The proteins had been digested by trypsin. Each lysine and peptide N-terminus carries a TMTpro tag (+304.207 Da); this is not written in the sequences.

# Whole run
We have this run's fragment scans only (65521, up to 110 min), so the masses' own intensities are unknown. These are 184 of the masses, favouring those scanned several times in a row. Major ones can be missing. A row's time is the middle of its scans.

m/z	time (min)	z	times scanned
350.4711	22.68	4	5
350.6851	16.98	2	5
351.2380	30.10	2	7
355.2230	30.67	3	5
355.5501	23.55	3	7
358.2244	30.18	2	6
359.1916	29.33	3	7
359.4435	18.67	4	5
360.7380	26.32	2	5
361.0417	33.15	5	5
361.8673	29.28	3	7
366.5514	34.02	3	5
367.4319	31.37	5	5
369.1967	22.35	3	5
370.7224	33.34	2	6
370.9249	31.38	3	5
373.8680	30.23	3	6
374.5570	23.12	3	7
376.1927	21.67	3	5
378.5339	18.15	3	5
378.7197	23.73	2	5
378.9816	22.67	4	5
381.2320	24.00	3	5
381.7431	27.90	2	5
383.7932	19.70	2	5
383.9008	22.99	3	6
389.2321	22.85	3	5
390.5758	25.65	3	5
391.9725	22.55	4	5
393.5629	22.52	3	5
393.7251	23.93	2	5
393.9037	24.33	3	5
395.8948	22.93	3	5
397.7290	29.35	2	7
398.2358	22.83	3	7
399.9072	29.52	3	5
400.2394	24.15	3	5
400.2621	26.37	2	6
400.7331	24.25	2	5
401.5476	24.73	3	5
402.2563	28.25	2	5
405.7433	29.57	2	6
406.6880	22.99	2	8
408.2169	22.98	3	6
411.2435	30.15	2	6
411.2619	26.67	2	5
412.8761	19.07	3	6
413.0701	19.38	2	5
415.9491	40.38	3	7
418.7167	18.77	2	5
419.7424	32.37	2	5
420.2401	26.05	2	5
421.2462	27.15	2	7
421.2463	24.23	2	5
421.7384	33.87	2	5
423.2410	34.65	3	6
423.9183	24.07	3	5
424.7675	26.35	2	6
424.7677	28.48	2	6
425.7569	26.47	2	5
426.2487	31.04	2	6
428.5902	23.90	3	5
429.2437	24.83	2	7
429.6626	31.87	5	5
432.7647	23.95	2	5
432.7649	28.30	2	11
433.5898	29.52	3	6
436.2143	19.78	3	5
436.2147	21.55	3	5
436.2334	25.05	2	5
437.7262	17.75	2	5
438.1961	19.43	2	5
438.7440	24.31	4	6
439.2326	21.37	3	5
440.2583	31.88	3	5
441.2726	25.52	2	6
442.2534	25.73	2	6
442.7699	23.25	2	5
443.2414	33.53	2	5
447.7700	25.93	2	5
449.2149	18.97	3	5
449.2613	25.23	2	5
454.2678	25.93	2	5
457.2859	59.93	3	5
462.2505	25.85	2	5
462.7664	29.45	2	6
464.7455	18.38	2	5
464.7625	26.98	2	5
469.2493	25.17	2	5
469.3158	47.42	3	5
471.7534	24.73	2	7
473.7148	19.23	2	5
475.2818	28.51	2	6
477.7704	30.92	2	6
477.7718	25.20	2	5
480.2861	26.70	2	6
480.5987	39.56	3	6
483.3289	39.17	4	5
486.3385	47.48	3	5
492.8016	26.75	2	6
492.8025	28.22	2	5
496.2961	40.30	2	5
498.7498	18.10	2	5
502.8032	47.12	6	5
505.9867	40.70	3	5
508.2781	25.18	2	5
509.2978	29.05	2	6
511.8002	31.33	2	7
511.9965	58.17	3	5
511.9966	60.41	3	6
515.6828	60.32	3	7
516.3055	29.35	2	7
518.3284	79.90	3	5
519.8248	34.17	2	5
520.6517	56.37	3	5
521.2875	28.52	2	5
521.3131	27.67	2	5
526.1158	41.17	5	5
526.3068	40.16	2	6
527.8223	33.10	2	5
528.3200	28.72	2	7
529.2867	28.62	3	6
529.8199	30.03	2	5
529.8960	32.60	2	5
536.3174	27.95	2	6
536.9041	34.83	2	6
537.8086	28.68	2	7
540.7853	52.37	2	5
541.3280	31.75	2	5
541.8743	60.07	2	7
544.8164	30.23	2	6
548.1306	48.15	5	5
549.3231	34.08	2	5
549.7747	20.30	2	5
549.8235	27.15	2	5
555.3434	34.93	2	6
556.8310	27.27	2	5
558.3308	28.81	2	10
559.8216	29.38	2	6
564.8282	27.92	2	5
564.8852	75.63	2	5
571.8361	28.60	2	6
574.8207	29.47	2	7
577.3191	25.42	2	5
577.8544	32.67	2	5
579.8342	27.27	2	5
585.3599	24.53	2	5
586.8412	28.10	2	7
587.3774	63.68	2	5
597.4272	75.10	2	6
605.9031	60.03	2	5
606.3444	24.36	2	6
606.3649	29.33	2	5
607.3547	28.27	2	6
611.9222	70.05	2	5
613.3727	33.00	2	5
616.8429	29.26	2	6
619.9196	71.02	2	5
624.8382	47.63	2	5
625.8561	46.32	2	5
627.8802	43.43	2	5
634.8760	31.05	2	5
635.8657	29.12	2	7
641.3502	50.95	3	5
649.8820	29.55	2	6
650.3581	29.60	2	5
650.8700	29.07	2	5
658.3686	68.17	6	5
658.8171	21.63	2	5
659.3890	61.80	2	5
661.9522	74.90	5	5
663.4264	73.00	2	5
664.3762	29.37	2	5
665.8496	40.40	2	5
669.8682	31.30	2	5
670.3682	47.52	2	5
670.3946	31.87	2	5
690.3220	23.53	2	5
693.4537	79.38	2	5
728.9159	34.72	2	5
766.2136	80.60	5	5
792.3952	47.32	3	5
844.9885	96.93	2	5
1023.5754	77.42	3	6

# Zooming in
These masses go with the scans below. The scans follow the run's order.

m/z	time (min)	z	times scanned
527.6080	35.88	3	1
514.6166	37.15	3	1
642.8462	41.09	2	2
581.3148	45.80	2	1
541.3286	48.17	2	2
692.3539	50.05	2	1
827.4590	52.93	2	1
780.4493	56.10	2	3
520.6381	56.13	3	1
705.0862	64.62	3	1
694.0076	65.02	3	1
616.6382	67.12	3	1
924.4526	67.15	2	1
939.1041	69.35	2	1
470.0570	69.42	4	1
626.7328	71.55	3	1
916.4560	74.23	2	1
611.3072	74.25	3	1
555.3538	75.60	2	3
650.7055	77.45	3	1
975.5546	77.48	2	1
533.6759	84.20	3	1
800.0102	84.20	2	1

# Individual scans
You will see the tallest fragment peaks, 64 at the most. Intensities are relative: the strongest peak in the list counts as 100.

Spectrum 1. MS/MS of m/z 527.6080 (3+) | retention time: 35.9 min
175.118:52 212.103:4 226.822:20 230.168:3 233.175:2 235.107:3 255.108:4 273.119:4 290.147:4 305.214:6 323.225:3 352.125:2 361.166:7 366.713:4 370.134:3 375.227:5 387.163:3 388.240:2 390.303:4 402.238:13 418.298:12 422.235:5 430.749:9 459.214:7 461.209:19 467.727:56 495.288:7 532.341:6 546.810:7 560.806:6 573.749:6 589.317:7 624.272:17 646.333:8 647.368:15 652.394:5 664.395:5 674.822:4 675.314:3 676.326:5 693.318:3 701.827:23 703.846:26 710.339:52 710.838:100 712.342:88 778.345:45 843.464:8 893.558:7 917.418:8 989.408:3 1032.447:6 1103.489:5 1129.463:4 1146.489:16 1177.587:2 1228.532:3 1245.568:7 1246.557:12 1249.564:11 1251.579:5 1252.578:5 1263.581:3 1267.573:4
Labelled peaks:
y8++: 467.727
y1+: 175.118
y7+: 778.345
b10++: 703.846
y4+: 461.209
y5+: 624.272
y10-NH3+: 1146.489
b3+: 647.368
b4++: 402.238
b1+: 418.298
b5++: 430.749
y8-NH3+: 917.418
b5-NH3+: 843.464
b9++: 646.333
y8-NH3++: 459.214
y6++: 361.166
b8++: 589.317
y9-NH3+: 1032.447
cleaved tag: 305.214
y10-NH3++: 573.749
b2+: 532.341
b7++: 560.806
b5-NH3++: 422.235
y2-NH3+: 273.119
a1+: 390.303
y2+: 290.147
y3-NH3+: 387.163
Matches:
#1 INDRGPYGNDR, 0.99

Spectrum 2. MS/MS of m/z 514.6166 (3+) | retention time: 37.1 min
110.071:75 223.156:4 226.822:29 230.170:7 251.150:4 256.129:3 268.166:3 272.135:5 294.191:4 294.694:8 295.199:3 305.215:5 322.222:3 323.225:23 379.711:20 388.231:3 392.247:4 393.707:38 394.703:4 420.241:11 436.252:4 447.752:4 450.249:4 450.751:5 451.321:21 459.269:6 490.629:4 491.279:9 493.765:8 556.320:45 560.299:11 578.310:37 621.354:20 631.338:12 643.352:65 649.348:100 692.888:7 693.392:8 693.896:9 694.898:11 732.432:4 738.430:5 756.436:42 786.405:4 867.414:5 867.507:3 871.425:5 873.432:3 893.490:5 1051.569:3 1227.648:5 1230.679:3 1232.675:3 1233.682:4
Labelled peaks:
b4+: 649.348
imm H: 110.071
y6+: 643.352
y5+: 556.320
y7+: 756.436
b5++: 393.707
b3+: 578.310
a4+: 621.354
b4-H2O+: 631.338
b3-H2O+: 560.299
b1+: 420.241
b2+: 491.279
b7++: 493.765
y4+: 459.269
y8+: 893.490
cleaved tag: 305.215
y7-H2O+: 738.430
y2-NH3+: 272.135
internal HL: 251.150
b6++: 450.249
a1+: 392.247
b5+: 786.405
internal HL-CO: 223.156
internal SPA: 256.129
internal PAV: 268.166
y3+: 388.231
y10+: 1051.569
Matches:
#1 DASAHLSPAVNR, 0.99

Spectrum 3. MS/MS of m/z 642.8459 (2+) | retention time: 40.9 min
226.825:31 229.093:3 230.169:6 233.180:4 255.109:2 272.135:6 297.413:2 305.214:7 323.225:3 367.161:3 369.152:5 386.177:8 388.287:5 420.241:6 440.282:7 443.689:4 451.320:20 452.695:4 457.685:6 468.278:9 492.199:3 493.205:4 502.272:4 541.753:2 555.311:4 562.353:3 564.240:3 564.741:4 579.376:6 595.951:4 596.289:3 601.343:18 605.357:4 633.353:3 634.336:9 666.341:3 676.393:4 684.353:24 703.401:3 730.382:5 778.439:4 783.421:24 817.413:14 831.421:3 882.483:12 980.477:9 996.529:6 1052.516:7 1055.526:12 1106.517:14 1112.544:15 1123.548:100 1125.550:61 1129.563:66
Labelled peaks:
b4+: 783.421
b3+: 684.353
y5+: 601.343
y7+: 817.413
b5+: 882.483
b1+: 468.278
p-NH3++: 634.336
y3-NH3+: 386.177
cleaved tag: 305.214
a1+: 440.282
y2-NH3+: 272.135
b6+: 996.529
y6+: 730.382
y4+: 502.272
b2+: 555.311
b3-H2O+: 666.341
Matches:
#1 YSEVVNNR, 0.99

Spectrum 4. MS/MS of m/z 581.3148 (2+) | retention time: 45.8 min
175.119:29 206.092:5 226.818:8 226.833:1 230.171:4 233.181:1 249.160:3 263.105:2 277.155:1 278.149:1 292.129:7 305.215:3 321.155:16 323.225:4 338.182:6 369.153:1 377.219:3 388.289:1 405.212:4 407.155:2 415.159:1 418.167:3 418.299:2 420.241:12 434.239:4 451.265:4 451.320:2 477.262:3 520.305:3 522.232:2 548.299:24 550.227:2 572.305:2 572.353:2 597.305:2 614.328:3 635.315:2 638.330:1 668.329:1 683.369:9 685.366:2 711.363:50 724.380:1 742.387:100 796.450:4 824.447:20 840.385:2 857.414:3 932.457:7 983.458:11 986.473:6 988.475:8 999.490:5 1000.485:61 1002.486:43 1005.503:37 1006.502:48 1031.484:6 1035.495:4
Labelled peaks:
y6+: 742.387
b4+: 711.363
y1+: 175.119
b3+: 548.299
b5+: 824.447
y2-NH3+: 321.155
b1+: 420.241
a4+: 683.369
internal GAY: 292.129
y2+: 338.182
internal GAYI: 405.212
y3+: 451.265
y3-NH3+: 434.239
a5+: 796.450
a3+: 520.305
b2+: 477.262
internal YI-CO: 249.160
y4+: 614.328
cleaved tag: 305.215
y5+: 685.366
y4-NH3+: 597.305
p-H2O++: 572.305
internal YI: 277.155
Matches:
#1 DGAYIYR, 0.99

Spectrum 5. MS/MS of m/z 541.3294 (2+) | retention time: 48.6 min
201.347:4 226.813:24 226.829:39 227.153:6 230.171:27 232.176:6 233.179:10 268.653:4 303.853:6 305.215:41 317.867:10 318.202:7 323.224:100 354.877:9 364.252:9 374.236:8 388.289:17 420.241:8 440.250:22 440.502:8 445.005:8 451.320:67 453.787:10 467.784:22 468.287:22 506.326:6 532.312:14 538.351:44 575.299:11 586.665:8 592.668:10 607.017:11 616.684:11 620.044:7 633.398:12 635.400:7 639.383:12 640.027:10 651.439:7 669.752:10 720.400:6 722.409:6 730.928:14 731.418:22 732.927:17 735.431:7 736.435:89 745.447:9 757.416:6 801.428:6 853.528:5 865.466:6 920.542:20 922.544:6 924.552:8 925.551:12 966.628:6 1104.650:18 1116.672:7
Labelled peaks: -
Matches: unknown

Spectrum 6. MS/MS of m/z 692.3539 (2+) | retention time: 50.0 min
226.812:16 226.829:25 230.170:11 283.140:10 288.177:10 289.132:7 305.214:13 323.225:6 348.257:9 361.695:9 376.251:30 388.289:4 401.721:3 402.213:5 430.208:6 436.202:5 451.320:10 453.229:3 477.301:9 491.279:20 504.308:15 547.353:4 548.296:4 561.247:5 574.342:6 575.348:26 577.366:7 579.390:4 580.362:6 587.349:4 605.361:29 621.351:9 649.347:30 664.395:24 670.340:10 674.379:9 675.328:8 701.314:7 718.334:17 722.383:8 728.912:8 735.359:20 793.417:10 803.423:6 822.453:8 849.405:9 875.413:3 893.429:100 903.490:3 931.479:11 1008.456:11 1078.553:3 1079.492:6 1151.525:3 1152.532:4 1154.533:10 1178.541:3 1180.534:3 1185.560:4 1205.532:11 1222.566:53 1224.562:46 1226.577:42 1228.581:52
Labelled peaks:
y8+: 893.429
b4+: 649.347
b1+: 376.251
y6+: 735.359
b2+: 491.279
y6-NH3+: 718.334
cleaved tag: 305.214
b7+: 931.479
y9+: 1008.456
internal PGQ: 283.140
a4+: 621.351
a1+: 348.257
y2-NH3+: 289.132
internal PGQF: 430.208
b6+: 803.423
internal PGQFM: 561.247
y3-NH3+: 436.202
b3+: 548.296
y3+: 453.229
a7+: 903.490
y8-H2O+: 875.413
b8+: 1078.553
Matches:
#1 ADGTPGQFMR, 0.99

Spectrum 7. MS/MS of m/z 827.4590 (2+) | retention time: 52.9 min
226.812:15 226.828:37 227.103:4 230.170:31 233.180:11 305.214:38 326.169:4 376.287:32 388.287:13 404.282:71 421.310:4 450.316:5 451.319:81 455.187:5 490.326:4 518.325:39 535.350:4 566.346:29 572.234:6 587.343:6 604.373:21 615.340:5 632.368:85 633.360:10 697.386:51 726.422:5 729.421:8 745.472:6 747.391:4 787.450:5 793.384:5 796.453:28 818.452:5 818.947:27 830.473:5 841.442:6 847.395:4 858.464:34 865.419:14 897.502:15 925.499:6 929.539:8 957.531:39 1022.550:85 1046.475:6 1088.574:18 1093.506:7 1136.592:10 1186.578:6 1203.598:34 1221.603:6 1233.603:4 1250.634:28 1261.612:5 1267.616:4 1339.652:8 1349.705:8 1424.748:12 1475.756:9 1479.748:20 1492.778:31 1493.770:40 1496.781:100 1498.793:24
Labelled peaks:
b3+: 632.368
y6+: 1022.550
y1+: 451.319
b1+: 404.282
y3+: 697.386
b6+: 957.531
b2+: 518.325
cleaved tag: 305.214
b5+: 858.464
b8+: 1203.598
a1+: 376.287
y2+: 566.346
y4+: 796.453
y8+: 1250.634
p-NH3++: 818.947
a3+: 604.373
b7+: 1088.574
y7+: 1136.592
a6+: 929.539
b4+: 729.421
b5-NH3+: 841.442
y5+: 925.499
b8-NH3+: 1186.578
internal PEVMD: 572.234
p-H2O++: 818.452
b3-NH3+: 615.340
internal NNPE: 455.187
a5+: 830.473
y8-NH3+: 1233.603
internal PEV: 326.169
internal PE: 227.103
a2+: 490.326
Matches:
#1 VNNPEVMDK, 0.99

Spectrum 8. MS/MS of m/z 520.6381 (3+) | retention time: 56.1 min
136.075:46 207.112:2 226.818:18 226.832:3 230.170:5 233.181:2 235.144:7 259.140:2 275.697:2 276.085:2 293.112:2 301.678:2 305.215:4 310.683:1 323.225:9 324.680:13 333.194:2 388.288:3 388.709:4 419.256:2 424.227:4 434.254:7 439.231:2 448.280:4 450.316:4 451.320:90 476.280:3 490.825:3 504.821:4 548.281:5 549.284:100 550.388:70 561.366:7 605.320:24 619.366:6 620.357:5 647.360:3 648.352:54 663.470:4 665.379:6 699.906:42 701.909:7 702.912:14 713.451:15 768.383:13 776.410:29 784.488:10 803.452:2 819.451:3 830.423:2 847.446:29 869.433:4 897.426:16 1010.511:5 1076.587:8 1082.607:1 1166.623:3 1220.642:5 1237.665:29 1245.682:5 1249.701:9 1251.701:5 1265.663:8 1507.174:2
Labelled peaks:
b2+: 549.284
y1+: 451.320
y2+: 550.388
b3+: 648.352
imm Y: 136.075
b5+: 847.446
b4+: 776.410
y3+: 713.451
y4+: 784.488
b1+: 434.254
b6+: 1010.511
a3+: 620.357
cleaved tag: 305.215
a5+: 819.451
b5-NH3+: 830.423
y2++: 275.697
Matches:
#1 EDVQAYVK, 0.90

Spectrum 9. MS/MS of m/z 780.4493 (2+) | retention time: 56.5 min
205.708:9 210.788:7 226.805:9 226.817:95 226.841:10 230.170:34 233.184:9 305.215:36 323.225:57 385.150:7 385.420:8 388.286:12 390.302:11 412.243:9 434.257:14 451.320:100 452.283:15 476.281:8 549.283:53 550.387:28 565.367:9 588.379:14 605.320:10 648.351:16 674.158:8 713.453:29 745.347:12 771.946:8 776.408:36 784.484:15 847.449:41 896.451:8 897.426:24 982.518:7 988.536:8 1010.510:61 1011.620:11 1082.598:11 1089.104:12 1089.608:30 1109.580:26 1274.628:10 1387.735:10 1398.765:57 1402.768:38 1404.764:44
Same neutral mass as scan 8, at another charge and at about the same time. Shared peaks include that scan's b3+, b4+, b5+, b6+, y1+, y2+, y3+ and y4+.
Labelled peaks:
y1+: 451.320
b6+: 1010.510
b2+: 549.283
b5+: 847.449
b4+: 776.408
cleaved tag: 305.215
y3+: 713.453
y2+: 550.387
b7+: 1109.580
b3+: 648.351
y4+: 784.484
b1+: 434.257
y6+: 1011.620
a6+: 982.518
Matches:
#1 EDVQAYVK, 0.99

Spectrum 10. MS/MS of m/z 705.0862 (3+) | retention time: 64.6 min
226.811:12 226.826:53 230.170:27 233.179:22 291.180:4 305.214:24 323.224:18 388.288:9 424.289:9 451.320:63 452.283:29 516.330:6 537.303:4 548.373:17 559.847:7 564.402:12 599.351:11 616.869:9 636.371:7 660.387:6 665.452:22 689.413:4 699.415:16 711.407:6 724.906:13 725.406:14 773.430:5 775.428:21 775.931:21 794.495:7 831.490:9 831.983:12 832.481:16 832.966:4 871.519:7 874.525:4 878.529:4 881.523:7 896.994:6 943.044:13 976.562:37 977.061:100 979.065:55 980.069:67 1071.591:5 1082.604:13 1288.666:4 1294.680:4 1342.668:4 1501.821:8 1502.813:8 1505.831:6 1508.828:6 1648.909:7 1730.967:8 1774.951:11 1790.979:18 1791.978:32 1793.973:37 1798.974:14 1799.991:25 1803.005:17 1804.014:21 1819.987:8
Labelled peaks:
y1+: 451.320
b1+: 452.283
cleaved tag: 305.214
y3+: 665.452
b8++ isotope: 775.931
b8++: 775.428
p-NH3+++: 699.415
b7++ isotope: 725.406
b7++: 724.906
y7+: 1082.604
y2+: 564.402
b2+: 599.351
b5++: 616.869
y9++: 831.490
a1+: 424.289
y5+: 881.523
y4+: 794.495
b4++: 559.847
b6++: 660.387
b3++: 516.330
Matches:
#1 FFKSNSETIK, 0.99

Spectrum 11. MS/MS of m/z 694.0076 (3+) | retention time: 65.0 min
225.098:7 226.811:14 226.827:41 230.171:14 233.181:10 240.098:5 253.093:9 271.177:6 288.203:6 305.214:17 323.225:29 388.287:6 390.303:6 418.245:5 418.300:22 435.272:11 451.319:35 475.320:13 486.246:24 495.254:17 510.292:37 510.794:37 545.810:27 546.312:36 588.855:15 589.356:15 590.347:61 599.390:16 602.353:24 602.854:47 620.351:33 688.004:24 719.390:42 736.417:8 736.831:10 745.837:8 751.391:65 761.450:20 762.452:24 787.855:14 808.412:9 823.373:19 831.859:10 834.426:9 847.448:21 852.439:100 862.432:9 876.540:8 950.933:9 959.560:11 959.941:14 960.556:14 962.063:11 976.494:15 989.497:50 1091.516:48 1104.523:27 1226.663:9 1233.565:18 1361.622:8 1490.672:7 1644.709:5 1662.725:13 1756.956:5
Labelled peaks:
y7+: 852.439
y6+: 751.391
b3+: 590.347
y8+: 989.497
b7+: 1091.516
b4+: 719.390
y5+: 620.351
y9+: 1104.523
p-H2O+++: 688.004
y8-H2O++: 486.246
b1+: 418.300
b5+: 847.448
b12++: 823.373
y10+: 1233.565
y8++: 495.254
cleaved tag: 305.214
b6+: 976.494
b11++: 787.855
y14+: 1662.725
b2+: 475.320
y3+: 435.272
y12-H2O++: 736.831
y14++: 831.859
internal DH: 253.093
y7-H2O+: 834.426
y11+: 1361.622
y12++: 745.837
internal DH-CO: 225.098
y12+: 1490.672
a1+: 390.303
y2-NH3+: 271.177
y2+: 288.203
y3-NH3+: 418.245
y14-H2O+: 1644.709
Matches:
#1 LGDEQEDHTMNAFLR, 0.99

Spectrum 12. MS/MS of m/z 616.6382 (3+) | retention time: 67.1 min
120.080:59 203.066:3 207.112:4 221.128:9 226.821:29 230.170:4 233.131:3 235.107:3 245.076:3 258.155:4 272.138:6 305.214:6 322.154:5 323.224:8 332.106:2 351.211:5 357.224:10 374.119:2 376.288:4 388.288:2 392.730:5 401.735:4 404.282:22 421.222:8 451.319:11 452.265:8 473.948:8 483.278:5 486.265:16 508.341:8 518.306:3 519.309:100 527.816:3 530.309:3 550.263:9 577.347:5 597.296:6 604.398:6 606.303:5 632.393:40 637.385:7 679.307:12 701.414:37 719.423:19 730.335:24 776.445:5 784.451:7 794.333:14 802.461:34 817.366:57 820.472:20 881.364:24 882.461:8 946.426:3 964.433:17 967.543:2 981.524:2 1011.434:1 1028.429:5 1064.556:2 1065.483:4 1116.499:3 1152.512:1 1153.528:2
Labelled peaks:
b2+: 519.309
imm F: 120.080
y7-CH4SO+: 817.366
b3+: 632.393
b4-H2O+: 701.414
b5-H2O+: 802.461
y6-CH4SO+: 730.335
y7+: 881.364
b1+: 404.282
b5+: 820.472
b4+: 719.423
y8-CH4SO+: 964.433
y4-CH4SO+: 486.265
y6+: 794.333
y5+: 679.307
y3-CH4SO+: 357.224
y4+: 550.263
y3+: 421.222
cleaved tag: 305.214
a3+: 604.398
y8+: 1028.429
y2+: 322.154
a1+: 376.288
internal FS-CO: 207.112
y9-CH4SO+: 1065.483
y2-CH4SO+: 258.155
internal SD: 203.066
internal FS: 235.107
internal DE: 245.076
internal SDE: 332.106
internal DEE: 374.119
b6+: 967.543
y10-CH4SO+: 1152.512
Matches:
#1 VDLSTFSDEEVM[Oxidation]R, 0.99

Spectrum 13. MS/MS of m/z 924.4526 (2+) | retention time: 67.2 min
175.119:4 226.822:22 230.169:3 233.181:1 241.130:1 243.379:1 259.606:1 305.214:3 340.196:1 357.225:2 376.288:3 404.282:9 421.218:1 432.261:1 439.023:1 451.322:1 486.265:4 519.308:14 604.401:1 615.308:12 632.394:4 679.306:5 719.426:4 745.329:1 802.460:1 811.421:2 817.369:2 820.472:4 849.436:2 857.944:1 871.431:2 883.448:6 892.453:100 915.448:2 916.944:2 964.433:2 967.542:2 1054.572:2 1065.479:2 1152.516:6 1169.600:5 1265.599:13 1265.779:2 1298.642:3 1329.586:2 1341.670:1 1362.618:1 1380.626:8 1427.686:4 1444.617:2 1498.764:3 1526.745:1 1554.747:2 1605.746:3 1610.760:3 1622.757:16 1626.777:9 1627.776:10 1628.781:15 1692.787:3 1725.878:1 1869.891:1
Same neutral mass as scan 12, in a different charge state and at about the same time. Shared peaks include scan 12's b1+, b2+, b3+, b4+, b5+, b6+, y3+ and y5+.
Labelled peaks:
p-CH4SO++: 892.453
b2+: 519.308
y11-CH4SO+: 1265.599
y5-CH4SO+: 615.308
b1+: 404.282
y12-CH4SO+: 1380.626
y10-CH4SO+: 1152.516
b8+: 1169.600
y5+: 679.306
b3+: 632.394
y4-CH4SO+: 486.265
b10+: 1427.686
b5+: 820.472
y1+: 175.119
b4+: 719.426
a1+: 376.288
cleaved tag: 305.214
a11+: 1498.764
b9+: 1298.642
y8-CH4SO+: 964.433
b6+: 967.542
y3-CH4SO+: 357.225
y7-CH4SO+: 817.369
y9-CH4SO+: 1065.479
y12+: 1444.617
p-H2O++: 915.448
y11+: 1329.586
b7+: 1054.572
a3+: 604.401
y3+: 421.218
b11+: 1526.745
b5-H2O+: 802.460
Matches:
#1 VDLSTFSDEEVM[Oxidation]R, 0.99

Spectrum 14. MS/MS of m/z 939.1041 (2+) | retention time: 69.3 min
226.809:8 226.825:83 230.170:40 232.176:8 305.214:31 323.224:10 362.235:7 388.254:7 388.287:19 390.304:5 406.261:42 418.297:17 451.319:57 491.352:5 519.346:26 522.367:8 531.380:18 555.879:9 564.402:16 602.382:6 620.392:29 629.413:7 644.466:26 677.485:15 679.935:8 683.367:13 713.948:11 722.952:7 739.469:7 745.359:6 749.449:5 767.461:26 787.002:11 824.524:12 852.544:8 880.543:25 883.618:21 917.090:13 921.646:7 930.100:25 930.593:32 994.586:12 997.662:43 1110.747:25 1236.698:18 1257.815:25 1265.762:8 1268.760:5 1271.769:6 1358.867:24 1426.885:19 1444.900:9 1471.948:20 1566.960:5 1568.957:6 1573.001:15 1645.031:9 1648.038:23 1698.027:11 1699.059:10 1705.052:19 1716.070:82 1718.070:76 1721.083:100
Labelled peaks:
y1+: 451.319
y3+: 997.662
b1+: 406.261
p-NH3++: 930.593
cleaved tag: 305.214
b3+: 620.392
b4+: 767.461
b2+: 519.346
p-H2O++: 930.100
y5+: 1257.815
y4+: 1110.747
b5+: 880.543
y6+: 1358.867
y2+: 883.618
y7+: 1471.948
b7+: 1426.885
b6+: 994.586
b7++: 713.948
y4++: 555.879
a5+: 852.544
y6++: 679.935
y5++: 629.413
a4+: 739.469
b3-H2O+: 602.382
a2+: 491.352
b4-H2O+: 749.449
Matches:
#1 TLTFLNKK, 0.99

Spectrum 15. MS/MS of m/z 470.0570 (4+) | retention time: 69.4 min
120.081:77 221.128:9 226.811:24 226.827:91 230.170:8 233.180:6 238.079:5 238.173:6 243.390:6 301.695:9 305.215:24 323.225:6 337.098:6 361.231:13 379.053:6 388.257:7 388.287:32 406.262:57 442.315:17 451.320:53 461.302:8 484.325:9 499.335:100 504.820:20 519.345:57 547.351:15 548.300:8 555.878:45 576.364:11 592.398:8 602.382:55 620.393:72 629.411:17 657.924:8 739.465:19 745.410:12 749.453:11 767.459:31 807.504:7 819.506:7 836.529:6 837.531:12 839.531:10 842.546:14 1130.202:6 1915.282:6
The same neutral mass as scan 14, in a different charge state and at about the same time. Shared peaks include scan 14's b1+, b2+, b3+, b4+, y1+, y4++ and y5++.
Labelled peaks:
y3++: 499.335
imm F: 120.081
b3+: 620.393
b2+: 519.345
b1+: 406.262
b3-H2O+: 602.382
y1+: 451.320
y4++: 555.878
b4+: 767.459
cleaved tag: 305.215
a4+: 739.465
y2++: 442.315
y5++: 629.411
internal NK: 547.351
b4-H2O+: 749.453
a3+: 592.398
internal FLNK: 807.504
Matches:
#1 TLTFLNKK, 0.99

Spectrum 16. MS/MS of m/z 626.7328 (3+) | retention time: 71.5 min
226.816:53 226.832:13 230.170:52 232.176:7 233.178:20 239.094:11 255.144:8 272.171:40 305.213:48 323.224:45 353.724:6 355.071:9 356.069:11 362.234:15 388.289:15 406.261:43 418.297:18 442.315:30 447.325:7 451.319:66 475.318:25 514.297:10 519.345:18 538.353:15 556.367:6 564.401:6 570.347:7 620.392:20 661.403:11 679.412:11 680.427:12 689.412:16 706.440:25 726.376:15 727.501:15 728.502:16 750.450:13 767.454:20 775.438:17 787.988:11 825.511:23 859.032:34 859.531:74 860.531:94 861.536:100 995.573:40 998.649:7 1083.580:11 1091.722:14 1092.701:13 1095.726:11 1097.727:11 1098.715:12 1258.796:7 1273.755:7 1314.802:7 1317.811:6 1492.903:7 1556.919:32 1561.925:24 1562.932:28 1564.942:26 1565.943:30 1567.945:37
Compared with scan 15, the neutral mass is about 0.98 Da heavier. Recurring here: scan 15's b1+, b2+, b3+, b4+, y1+ and y2++. Moved by the same mass, divided by the ion's charge: scan 15's y4++ to 556.367.
Labelled peaks:
y1+: 451.319
cleaved tag: 305.213
b1+: 406.261
b6+: 995.573
y2++: 442.315
b4+: 767.454
b3+: 620.392
b2+: 519.345
y6++: 680.427
y5+: 1258.796
y3+: 998.649
y4++: 556.367
Matches:
#1 TLTFLN[Deamidated]KK, 0.99

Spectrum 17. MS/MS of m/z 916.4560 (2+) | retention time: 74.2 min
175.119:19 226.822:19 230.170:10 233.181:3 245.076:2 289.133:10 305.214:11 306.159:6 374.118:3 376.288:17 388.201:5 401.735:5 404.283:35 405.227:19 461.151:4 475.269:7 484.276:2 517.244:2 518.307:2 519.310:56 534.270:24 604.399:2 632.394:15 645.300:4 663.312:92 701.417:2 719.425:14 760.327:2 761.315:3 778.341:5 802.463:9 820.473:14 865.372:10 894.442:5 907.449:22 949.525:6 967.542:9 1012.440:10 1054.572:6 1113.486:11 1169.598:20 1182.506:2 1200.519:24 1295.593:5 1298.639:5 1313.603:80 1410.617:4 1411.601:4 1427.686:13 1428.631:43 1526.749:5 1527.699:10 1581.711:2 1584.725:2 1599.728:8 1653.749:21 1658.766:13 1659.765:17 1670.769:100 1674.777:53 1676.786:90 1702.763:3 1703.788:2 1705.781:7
Relative to scan 13, the neutral mass is about 15.99 Da lighter. Recurring here: that scan's b5+, b6+, b7+, b8+, b9+, b10+, b11+ and y1+. Moved by the same mass: scan 13's y3+ to 405.227, y5+ to 663.312, y11+ to 1313.603, y12+ to 1428.631.
Labelled peaks:
y5+: 663.312
y11+: 1313.603
b2+: 519.310
y12+: 1428.631
b1+: 404.283
y4+: 534.270
y10+: 1200.519
p-H2O++: 907.449
b8+: 1169.598
y1+: 175.119
y3+: 405.227
a1+: 376.288
b3+: 632.394
b5+: 820.473
b4+: 719.425
b10+: 1427.686
cleaved tag: 305.214
y9+: 1113.486
y8+: 1012.440
y7+: 865.372
y2-NH3+: 289.133
b6+: 967.542
b5-H2O+: 802.463
b7+: 1054.572
b6-H2O+: 949.525
y2+: 306.159
y6+: 778.341
b11+: 1526.749
b9+: 1298.639
y3-NH3+: 388.201
y11-H2O+: 1295.593
y5-H2O+: 645.300
y12-H2O+: 1410.617
internal SDEE: 461.151
y12-NH3+: 1411.601
internal DEE: 374.118
y6-NH3+: 761.315
a3+: 604.399
internal DE: 245.076
b4-H2O+: 701.417
y6-H2O+: 760.327
y4-NH3+: 517.244
y10-H2O+: 1182.506
Matches:
#1 VDLSTFSDEEVMR, 0.99

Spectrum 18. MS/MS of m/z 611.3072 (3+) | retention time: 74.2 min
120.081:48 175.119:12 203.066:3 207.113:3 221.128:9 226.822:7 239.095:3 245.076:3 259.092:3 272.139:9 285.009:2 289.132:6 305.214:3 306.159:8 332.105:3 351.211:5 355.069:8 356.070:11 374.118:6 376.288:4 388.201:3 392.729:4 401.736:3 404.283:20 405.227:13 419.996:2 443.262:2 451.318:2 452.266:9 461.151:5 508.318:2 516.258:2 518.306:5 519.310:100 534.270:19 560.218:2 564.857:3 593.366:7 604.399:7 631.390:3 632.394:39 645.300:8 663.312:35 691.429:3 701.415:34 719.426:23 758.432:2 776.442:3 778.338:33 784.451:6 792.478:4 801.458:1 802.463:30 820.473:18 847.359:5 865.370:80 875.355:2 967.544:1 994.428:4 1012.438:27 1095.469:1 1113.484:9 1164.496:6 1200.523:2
The same neutral mass as scan 17, at another charge and at about the same time. The peaks in common include that scan's y3+, y4+, y5+, y6+, y7+, y8+, y9+ and y10+.
Labelled peaks:
b2+: 519.310
y7+: 865.370
imm F: 120.081
b3+: 632.394
y5+: 663.312
b4-H2O+: 701.415
y6+: 778.338
b5-H2O+: 802.463
y8+: 1012.438
b4+: 719.426
b1+: 404.283
y4+: 534.270
b5+: 820.473
y3+: 405.227
y1+: 175.119
y9+: 1113.484
y2+: 306.159
y5-H2O+: 645.300
a3+: 604.399
y2-NH3+: 289.132
internal DEE: 374.118
internal SDEE: 461.151
y7-H2O+: 847.359
a1+: 376.288
a5+: 792.478
y8-H2O+: 994.428
cleaved tag: 305.214
a4+: 691.429
y3-NH3+: 388.201
internal EE: 259.092
internal DE: 245.076
internal SD: 203.066
y4-H2O+: 516.258
y10+: 1200.523
b6+: 967.544
y9-H2O+: 1095.469
Matches:
#1 VDLSTFSDEEVMR, 0.99

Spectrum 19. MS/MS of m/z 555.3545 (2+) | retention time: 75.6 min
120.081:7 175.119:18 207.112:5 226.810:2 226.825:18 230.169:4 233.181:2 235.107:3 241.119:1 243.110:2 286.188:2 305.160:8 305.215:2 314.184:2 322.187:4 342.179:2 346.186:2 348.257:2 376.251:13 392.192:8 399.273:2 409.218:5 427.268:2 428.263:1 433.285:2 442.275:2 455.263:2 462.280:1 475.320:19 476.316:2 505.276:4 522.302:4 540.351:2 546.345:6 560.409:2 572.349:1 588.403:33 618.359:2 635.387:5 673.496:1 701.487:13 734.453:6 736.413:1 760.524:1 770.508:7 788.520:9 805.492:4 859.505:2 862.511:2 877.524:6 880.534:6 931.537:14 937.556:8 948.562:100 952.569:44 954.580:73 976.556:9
Labelled peaks:
b3+: 588.403
b2+: 475.320
y1+: 175.119
b4+: 701.487
b1+: 376.251
b5+: 788.520
y2-NH3+: 305.160
y3-NH3+: 392.192
imm F: 120.081
b5-H2O+: 770.508
y6+: 734.453
p-H2O++: 546.345
y5+: 635.387
y3+: 409.218
y4+: 522.302
y4-NH3+: 505.276
y2+: 322.187
y5-NH3+: 618.359
cleaved tag: 305.215
a1+: 348.257
a3+: 560.409
a4+: 673.496
a5+: 760.524
Matches:
#1 AVLLSFR, 0.99

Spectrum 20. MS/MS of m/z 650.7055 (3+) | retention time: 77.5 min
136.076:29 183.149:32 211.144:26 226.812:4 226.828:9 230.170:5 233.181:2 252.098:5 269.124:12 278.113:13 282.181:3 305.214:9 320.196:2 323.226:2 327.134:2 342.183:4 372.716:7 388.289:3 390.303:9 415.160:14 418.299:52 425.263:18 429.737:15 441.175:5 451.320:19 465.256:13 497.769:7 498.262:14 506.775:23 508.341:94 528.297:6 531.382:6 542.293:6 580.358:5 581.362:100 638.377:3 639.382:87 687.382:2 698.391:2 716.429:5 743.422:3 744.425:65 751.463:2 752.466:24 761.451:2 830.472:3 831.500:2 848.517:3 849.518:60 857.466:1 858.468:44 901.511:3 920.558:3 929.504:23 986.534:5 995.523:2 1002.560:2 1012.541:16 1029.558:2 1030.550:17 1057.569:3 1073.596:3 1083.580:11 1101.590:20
Labelled peaks:
b2+: 581.362
y2+: 508.341
y3+: 639.382
b3+: 744.425
y5+: 849.518
b1+: 418.299
b4+: 858.468
internal PL-CO: 183.149
imm Y: 136.076
internal PL: 211.144
y4+: 752.466
b5+: 929.504
b7+: 1101.590
y1+: 451.320
y5++: 425.263
b6+: 1030.550
b6-H2O+: 1012.541
internal YN: 278.113
b7-H2O+: 1083.580
a1+: 390.303
cleaved tag: 305.214
a3+: 716.429
internal YYN: 441.175
internal PLM: 342.183
a7+: 1073.596
a4+: 830.472
y6+: 920.558
a5+: 901.511
internal APL: 282.181
y3++: 320.196
a6+: 1002.560
internal YY: 327.134
Matches:
#1 IYYNATAPLMGK, 0.99

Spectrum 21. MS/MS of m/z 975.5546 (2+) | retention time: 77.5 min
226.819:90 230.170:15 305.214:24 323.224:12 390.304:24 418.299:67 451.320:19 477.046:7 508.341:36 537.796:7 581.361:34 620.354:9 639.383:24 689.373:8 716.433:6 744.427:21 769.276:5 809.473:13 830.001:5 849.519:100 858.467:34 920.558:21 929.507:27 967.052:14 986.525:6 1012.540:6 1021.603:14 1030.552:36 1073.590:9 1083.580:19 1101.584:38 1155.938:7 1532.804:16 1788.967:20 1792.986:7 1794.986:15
Same neutral mass as scan 20, in a different charge state and at about the same time. Recurring here: that scan's b5+, b6+, b7+, y1+, y2+, y3+, y5+ and y6+.
Labelled peaks:
y5+: 849.519
b1+: 418.299
b7+: 1101.584
b6+: 1030.552
y2+: 508.341
b2+: 581.361
b4+: 858.467
b5+: 929.507
y3+: 639.383
cleaved tag: 305.214
a1+: 390.304
y6+: 920.558
b3+: 744.427
y1+: 451.320
b7-H2O+: 1083.580
y11+: 1532.804
y7+: 1021.603
a7+: 1073.590
b6-H2O+: 1012.540
a3+: 716.433
Matches:
#1 IYYNATAPLMGK, 0.99

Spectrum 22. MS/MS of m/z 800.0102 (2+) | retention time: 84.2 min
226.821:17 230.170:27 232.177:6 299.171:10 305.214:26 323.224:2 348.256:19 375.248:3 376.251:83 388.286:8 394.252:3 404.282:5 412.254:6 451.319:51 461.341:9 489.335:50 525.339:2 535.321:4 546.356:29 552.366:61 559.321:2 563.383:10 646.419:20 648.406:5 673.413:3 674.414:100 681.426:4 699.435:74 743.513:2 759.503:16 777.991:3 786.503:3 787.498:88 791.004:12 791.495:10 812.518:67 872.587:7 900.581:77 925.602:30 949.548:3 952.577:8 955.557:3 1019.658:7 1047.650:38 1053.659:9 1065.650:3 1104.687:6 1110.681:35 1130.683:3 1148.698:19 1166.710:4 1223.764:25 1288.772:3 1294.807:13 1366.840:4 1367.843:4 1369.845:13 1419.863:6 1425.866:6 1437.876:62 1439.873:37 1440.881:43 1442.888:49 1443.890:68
Labelled peaks:
b4+: 674.414
b5+: 787.498
b1+: 376.251
b6+: 900.581
y3+: 699.435
y4+: 812.518
y2+: 552.366
y1+: 451.319
b2+: 489.335
b7+: 1047.650
y7+: 1110.681
y5+: 925.602
b3+: 546.356
cleaved tag: 305.214
y8+: 1223.764
a4+: 646.419
b8+: 1148.698
a1+: 348.256
a5+: 759.503
p-H2O++: 791.004
p-NH3++: 791.495
internal LGQ: 299.171
y6+: 1053.659
a2+: 461.341
a7+: 1019.658
a6+: 872.587
internal LGQI: 412.254
y3-H2O+: 681.426
b8-H2O+: 1130.683
Matches:
#1 ALGQILFTK, 0.99

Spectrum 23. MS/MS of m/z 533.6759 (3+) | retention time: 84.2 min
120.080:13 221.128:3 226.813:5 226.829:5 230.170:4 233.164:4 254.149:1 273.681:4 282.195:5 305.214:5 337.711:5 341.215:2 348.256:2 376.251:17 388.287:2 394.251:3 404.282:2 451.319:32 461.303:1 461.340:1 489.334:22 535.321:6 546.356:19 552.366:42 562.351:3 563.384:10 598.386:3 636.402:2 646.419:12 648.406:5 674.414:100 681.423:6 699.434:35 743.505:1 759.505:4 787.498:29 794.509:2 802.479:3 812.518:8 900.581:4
The same neutral mass as scan 22, in a different charge state and at about the same time. Shared peaks include that scan's b3+, b4+, b5+, b6+, y1+, y2+, y3+ and y4+.
Labelled peaks:
b4+: 674.414
y2+: 552.366
y3+: 699.434
y1+: 451.319
b5+: 787.498
b2+: 489.334
b3+: 546.356
b1+: 376.251
imm F: 120.080
a4+: 646.419
y4+: 812.518
y3-H2O+: 681.423
cleaved tag: 305.214
b6+: 900.581
a5+: 759.505
y3-H2O++: 341.215
y4-H2O+: 794.509
a1+: 348.256
a2+: 461.340
Matches:
#1 ALGQILFTK, 0.99

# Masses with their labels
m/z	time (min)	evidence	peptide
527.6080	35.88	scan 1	INDRGPYGNDR
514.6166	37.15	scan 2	DASAHLSPAVNR
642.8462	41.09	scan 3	YSEVVNNR
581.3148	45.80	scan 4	DGAYIYR
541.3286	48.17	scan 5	unassigned
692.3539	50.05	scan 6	ADGTPGQFMR
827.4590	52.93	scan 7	VNNPEVMDK
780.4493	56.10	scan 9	EDVQAYVK
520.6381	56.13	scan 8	EDVQAYVK
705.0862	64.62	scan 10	FFKSNSETIK
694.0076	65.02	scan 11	LGDEQEDHTMNAFLR
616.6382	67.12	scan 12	VDLSTFSDEEVM[Oxidation]R
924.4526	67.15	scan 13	VDLSTFSDEEVM[Oxidation]R
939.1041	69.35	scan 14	TLTFLNKK
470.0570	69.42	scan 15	TLTFLNKK
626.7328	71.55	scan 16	TLTFLN[Deamidated]KK
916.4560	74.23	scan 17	VDLSTFSDEEVMR
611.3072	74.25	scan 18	VDLSTFSDEEVMR
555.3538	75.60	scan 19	AVLLSFR
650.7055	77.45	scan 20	IYYNATAPLMGK
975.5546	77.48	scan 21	IYYNATAPLMGK
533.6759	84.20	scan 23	ALGQILFTK
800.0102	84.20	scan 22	ALGQILFTK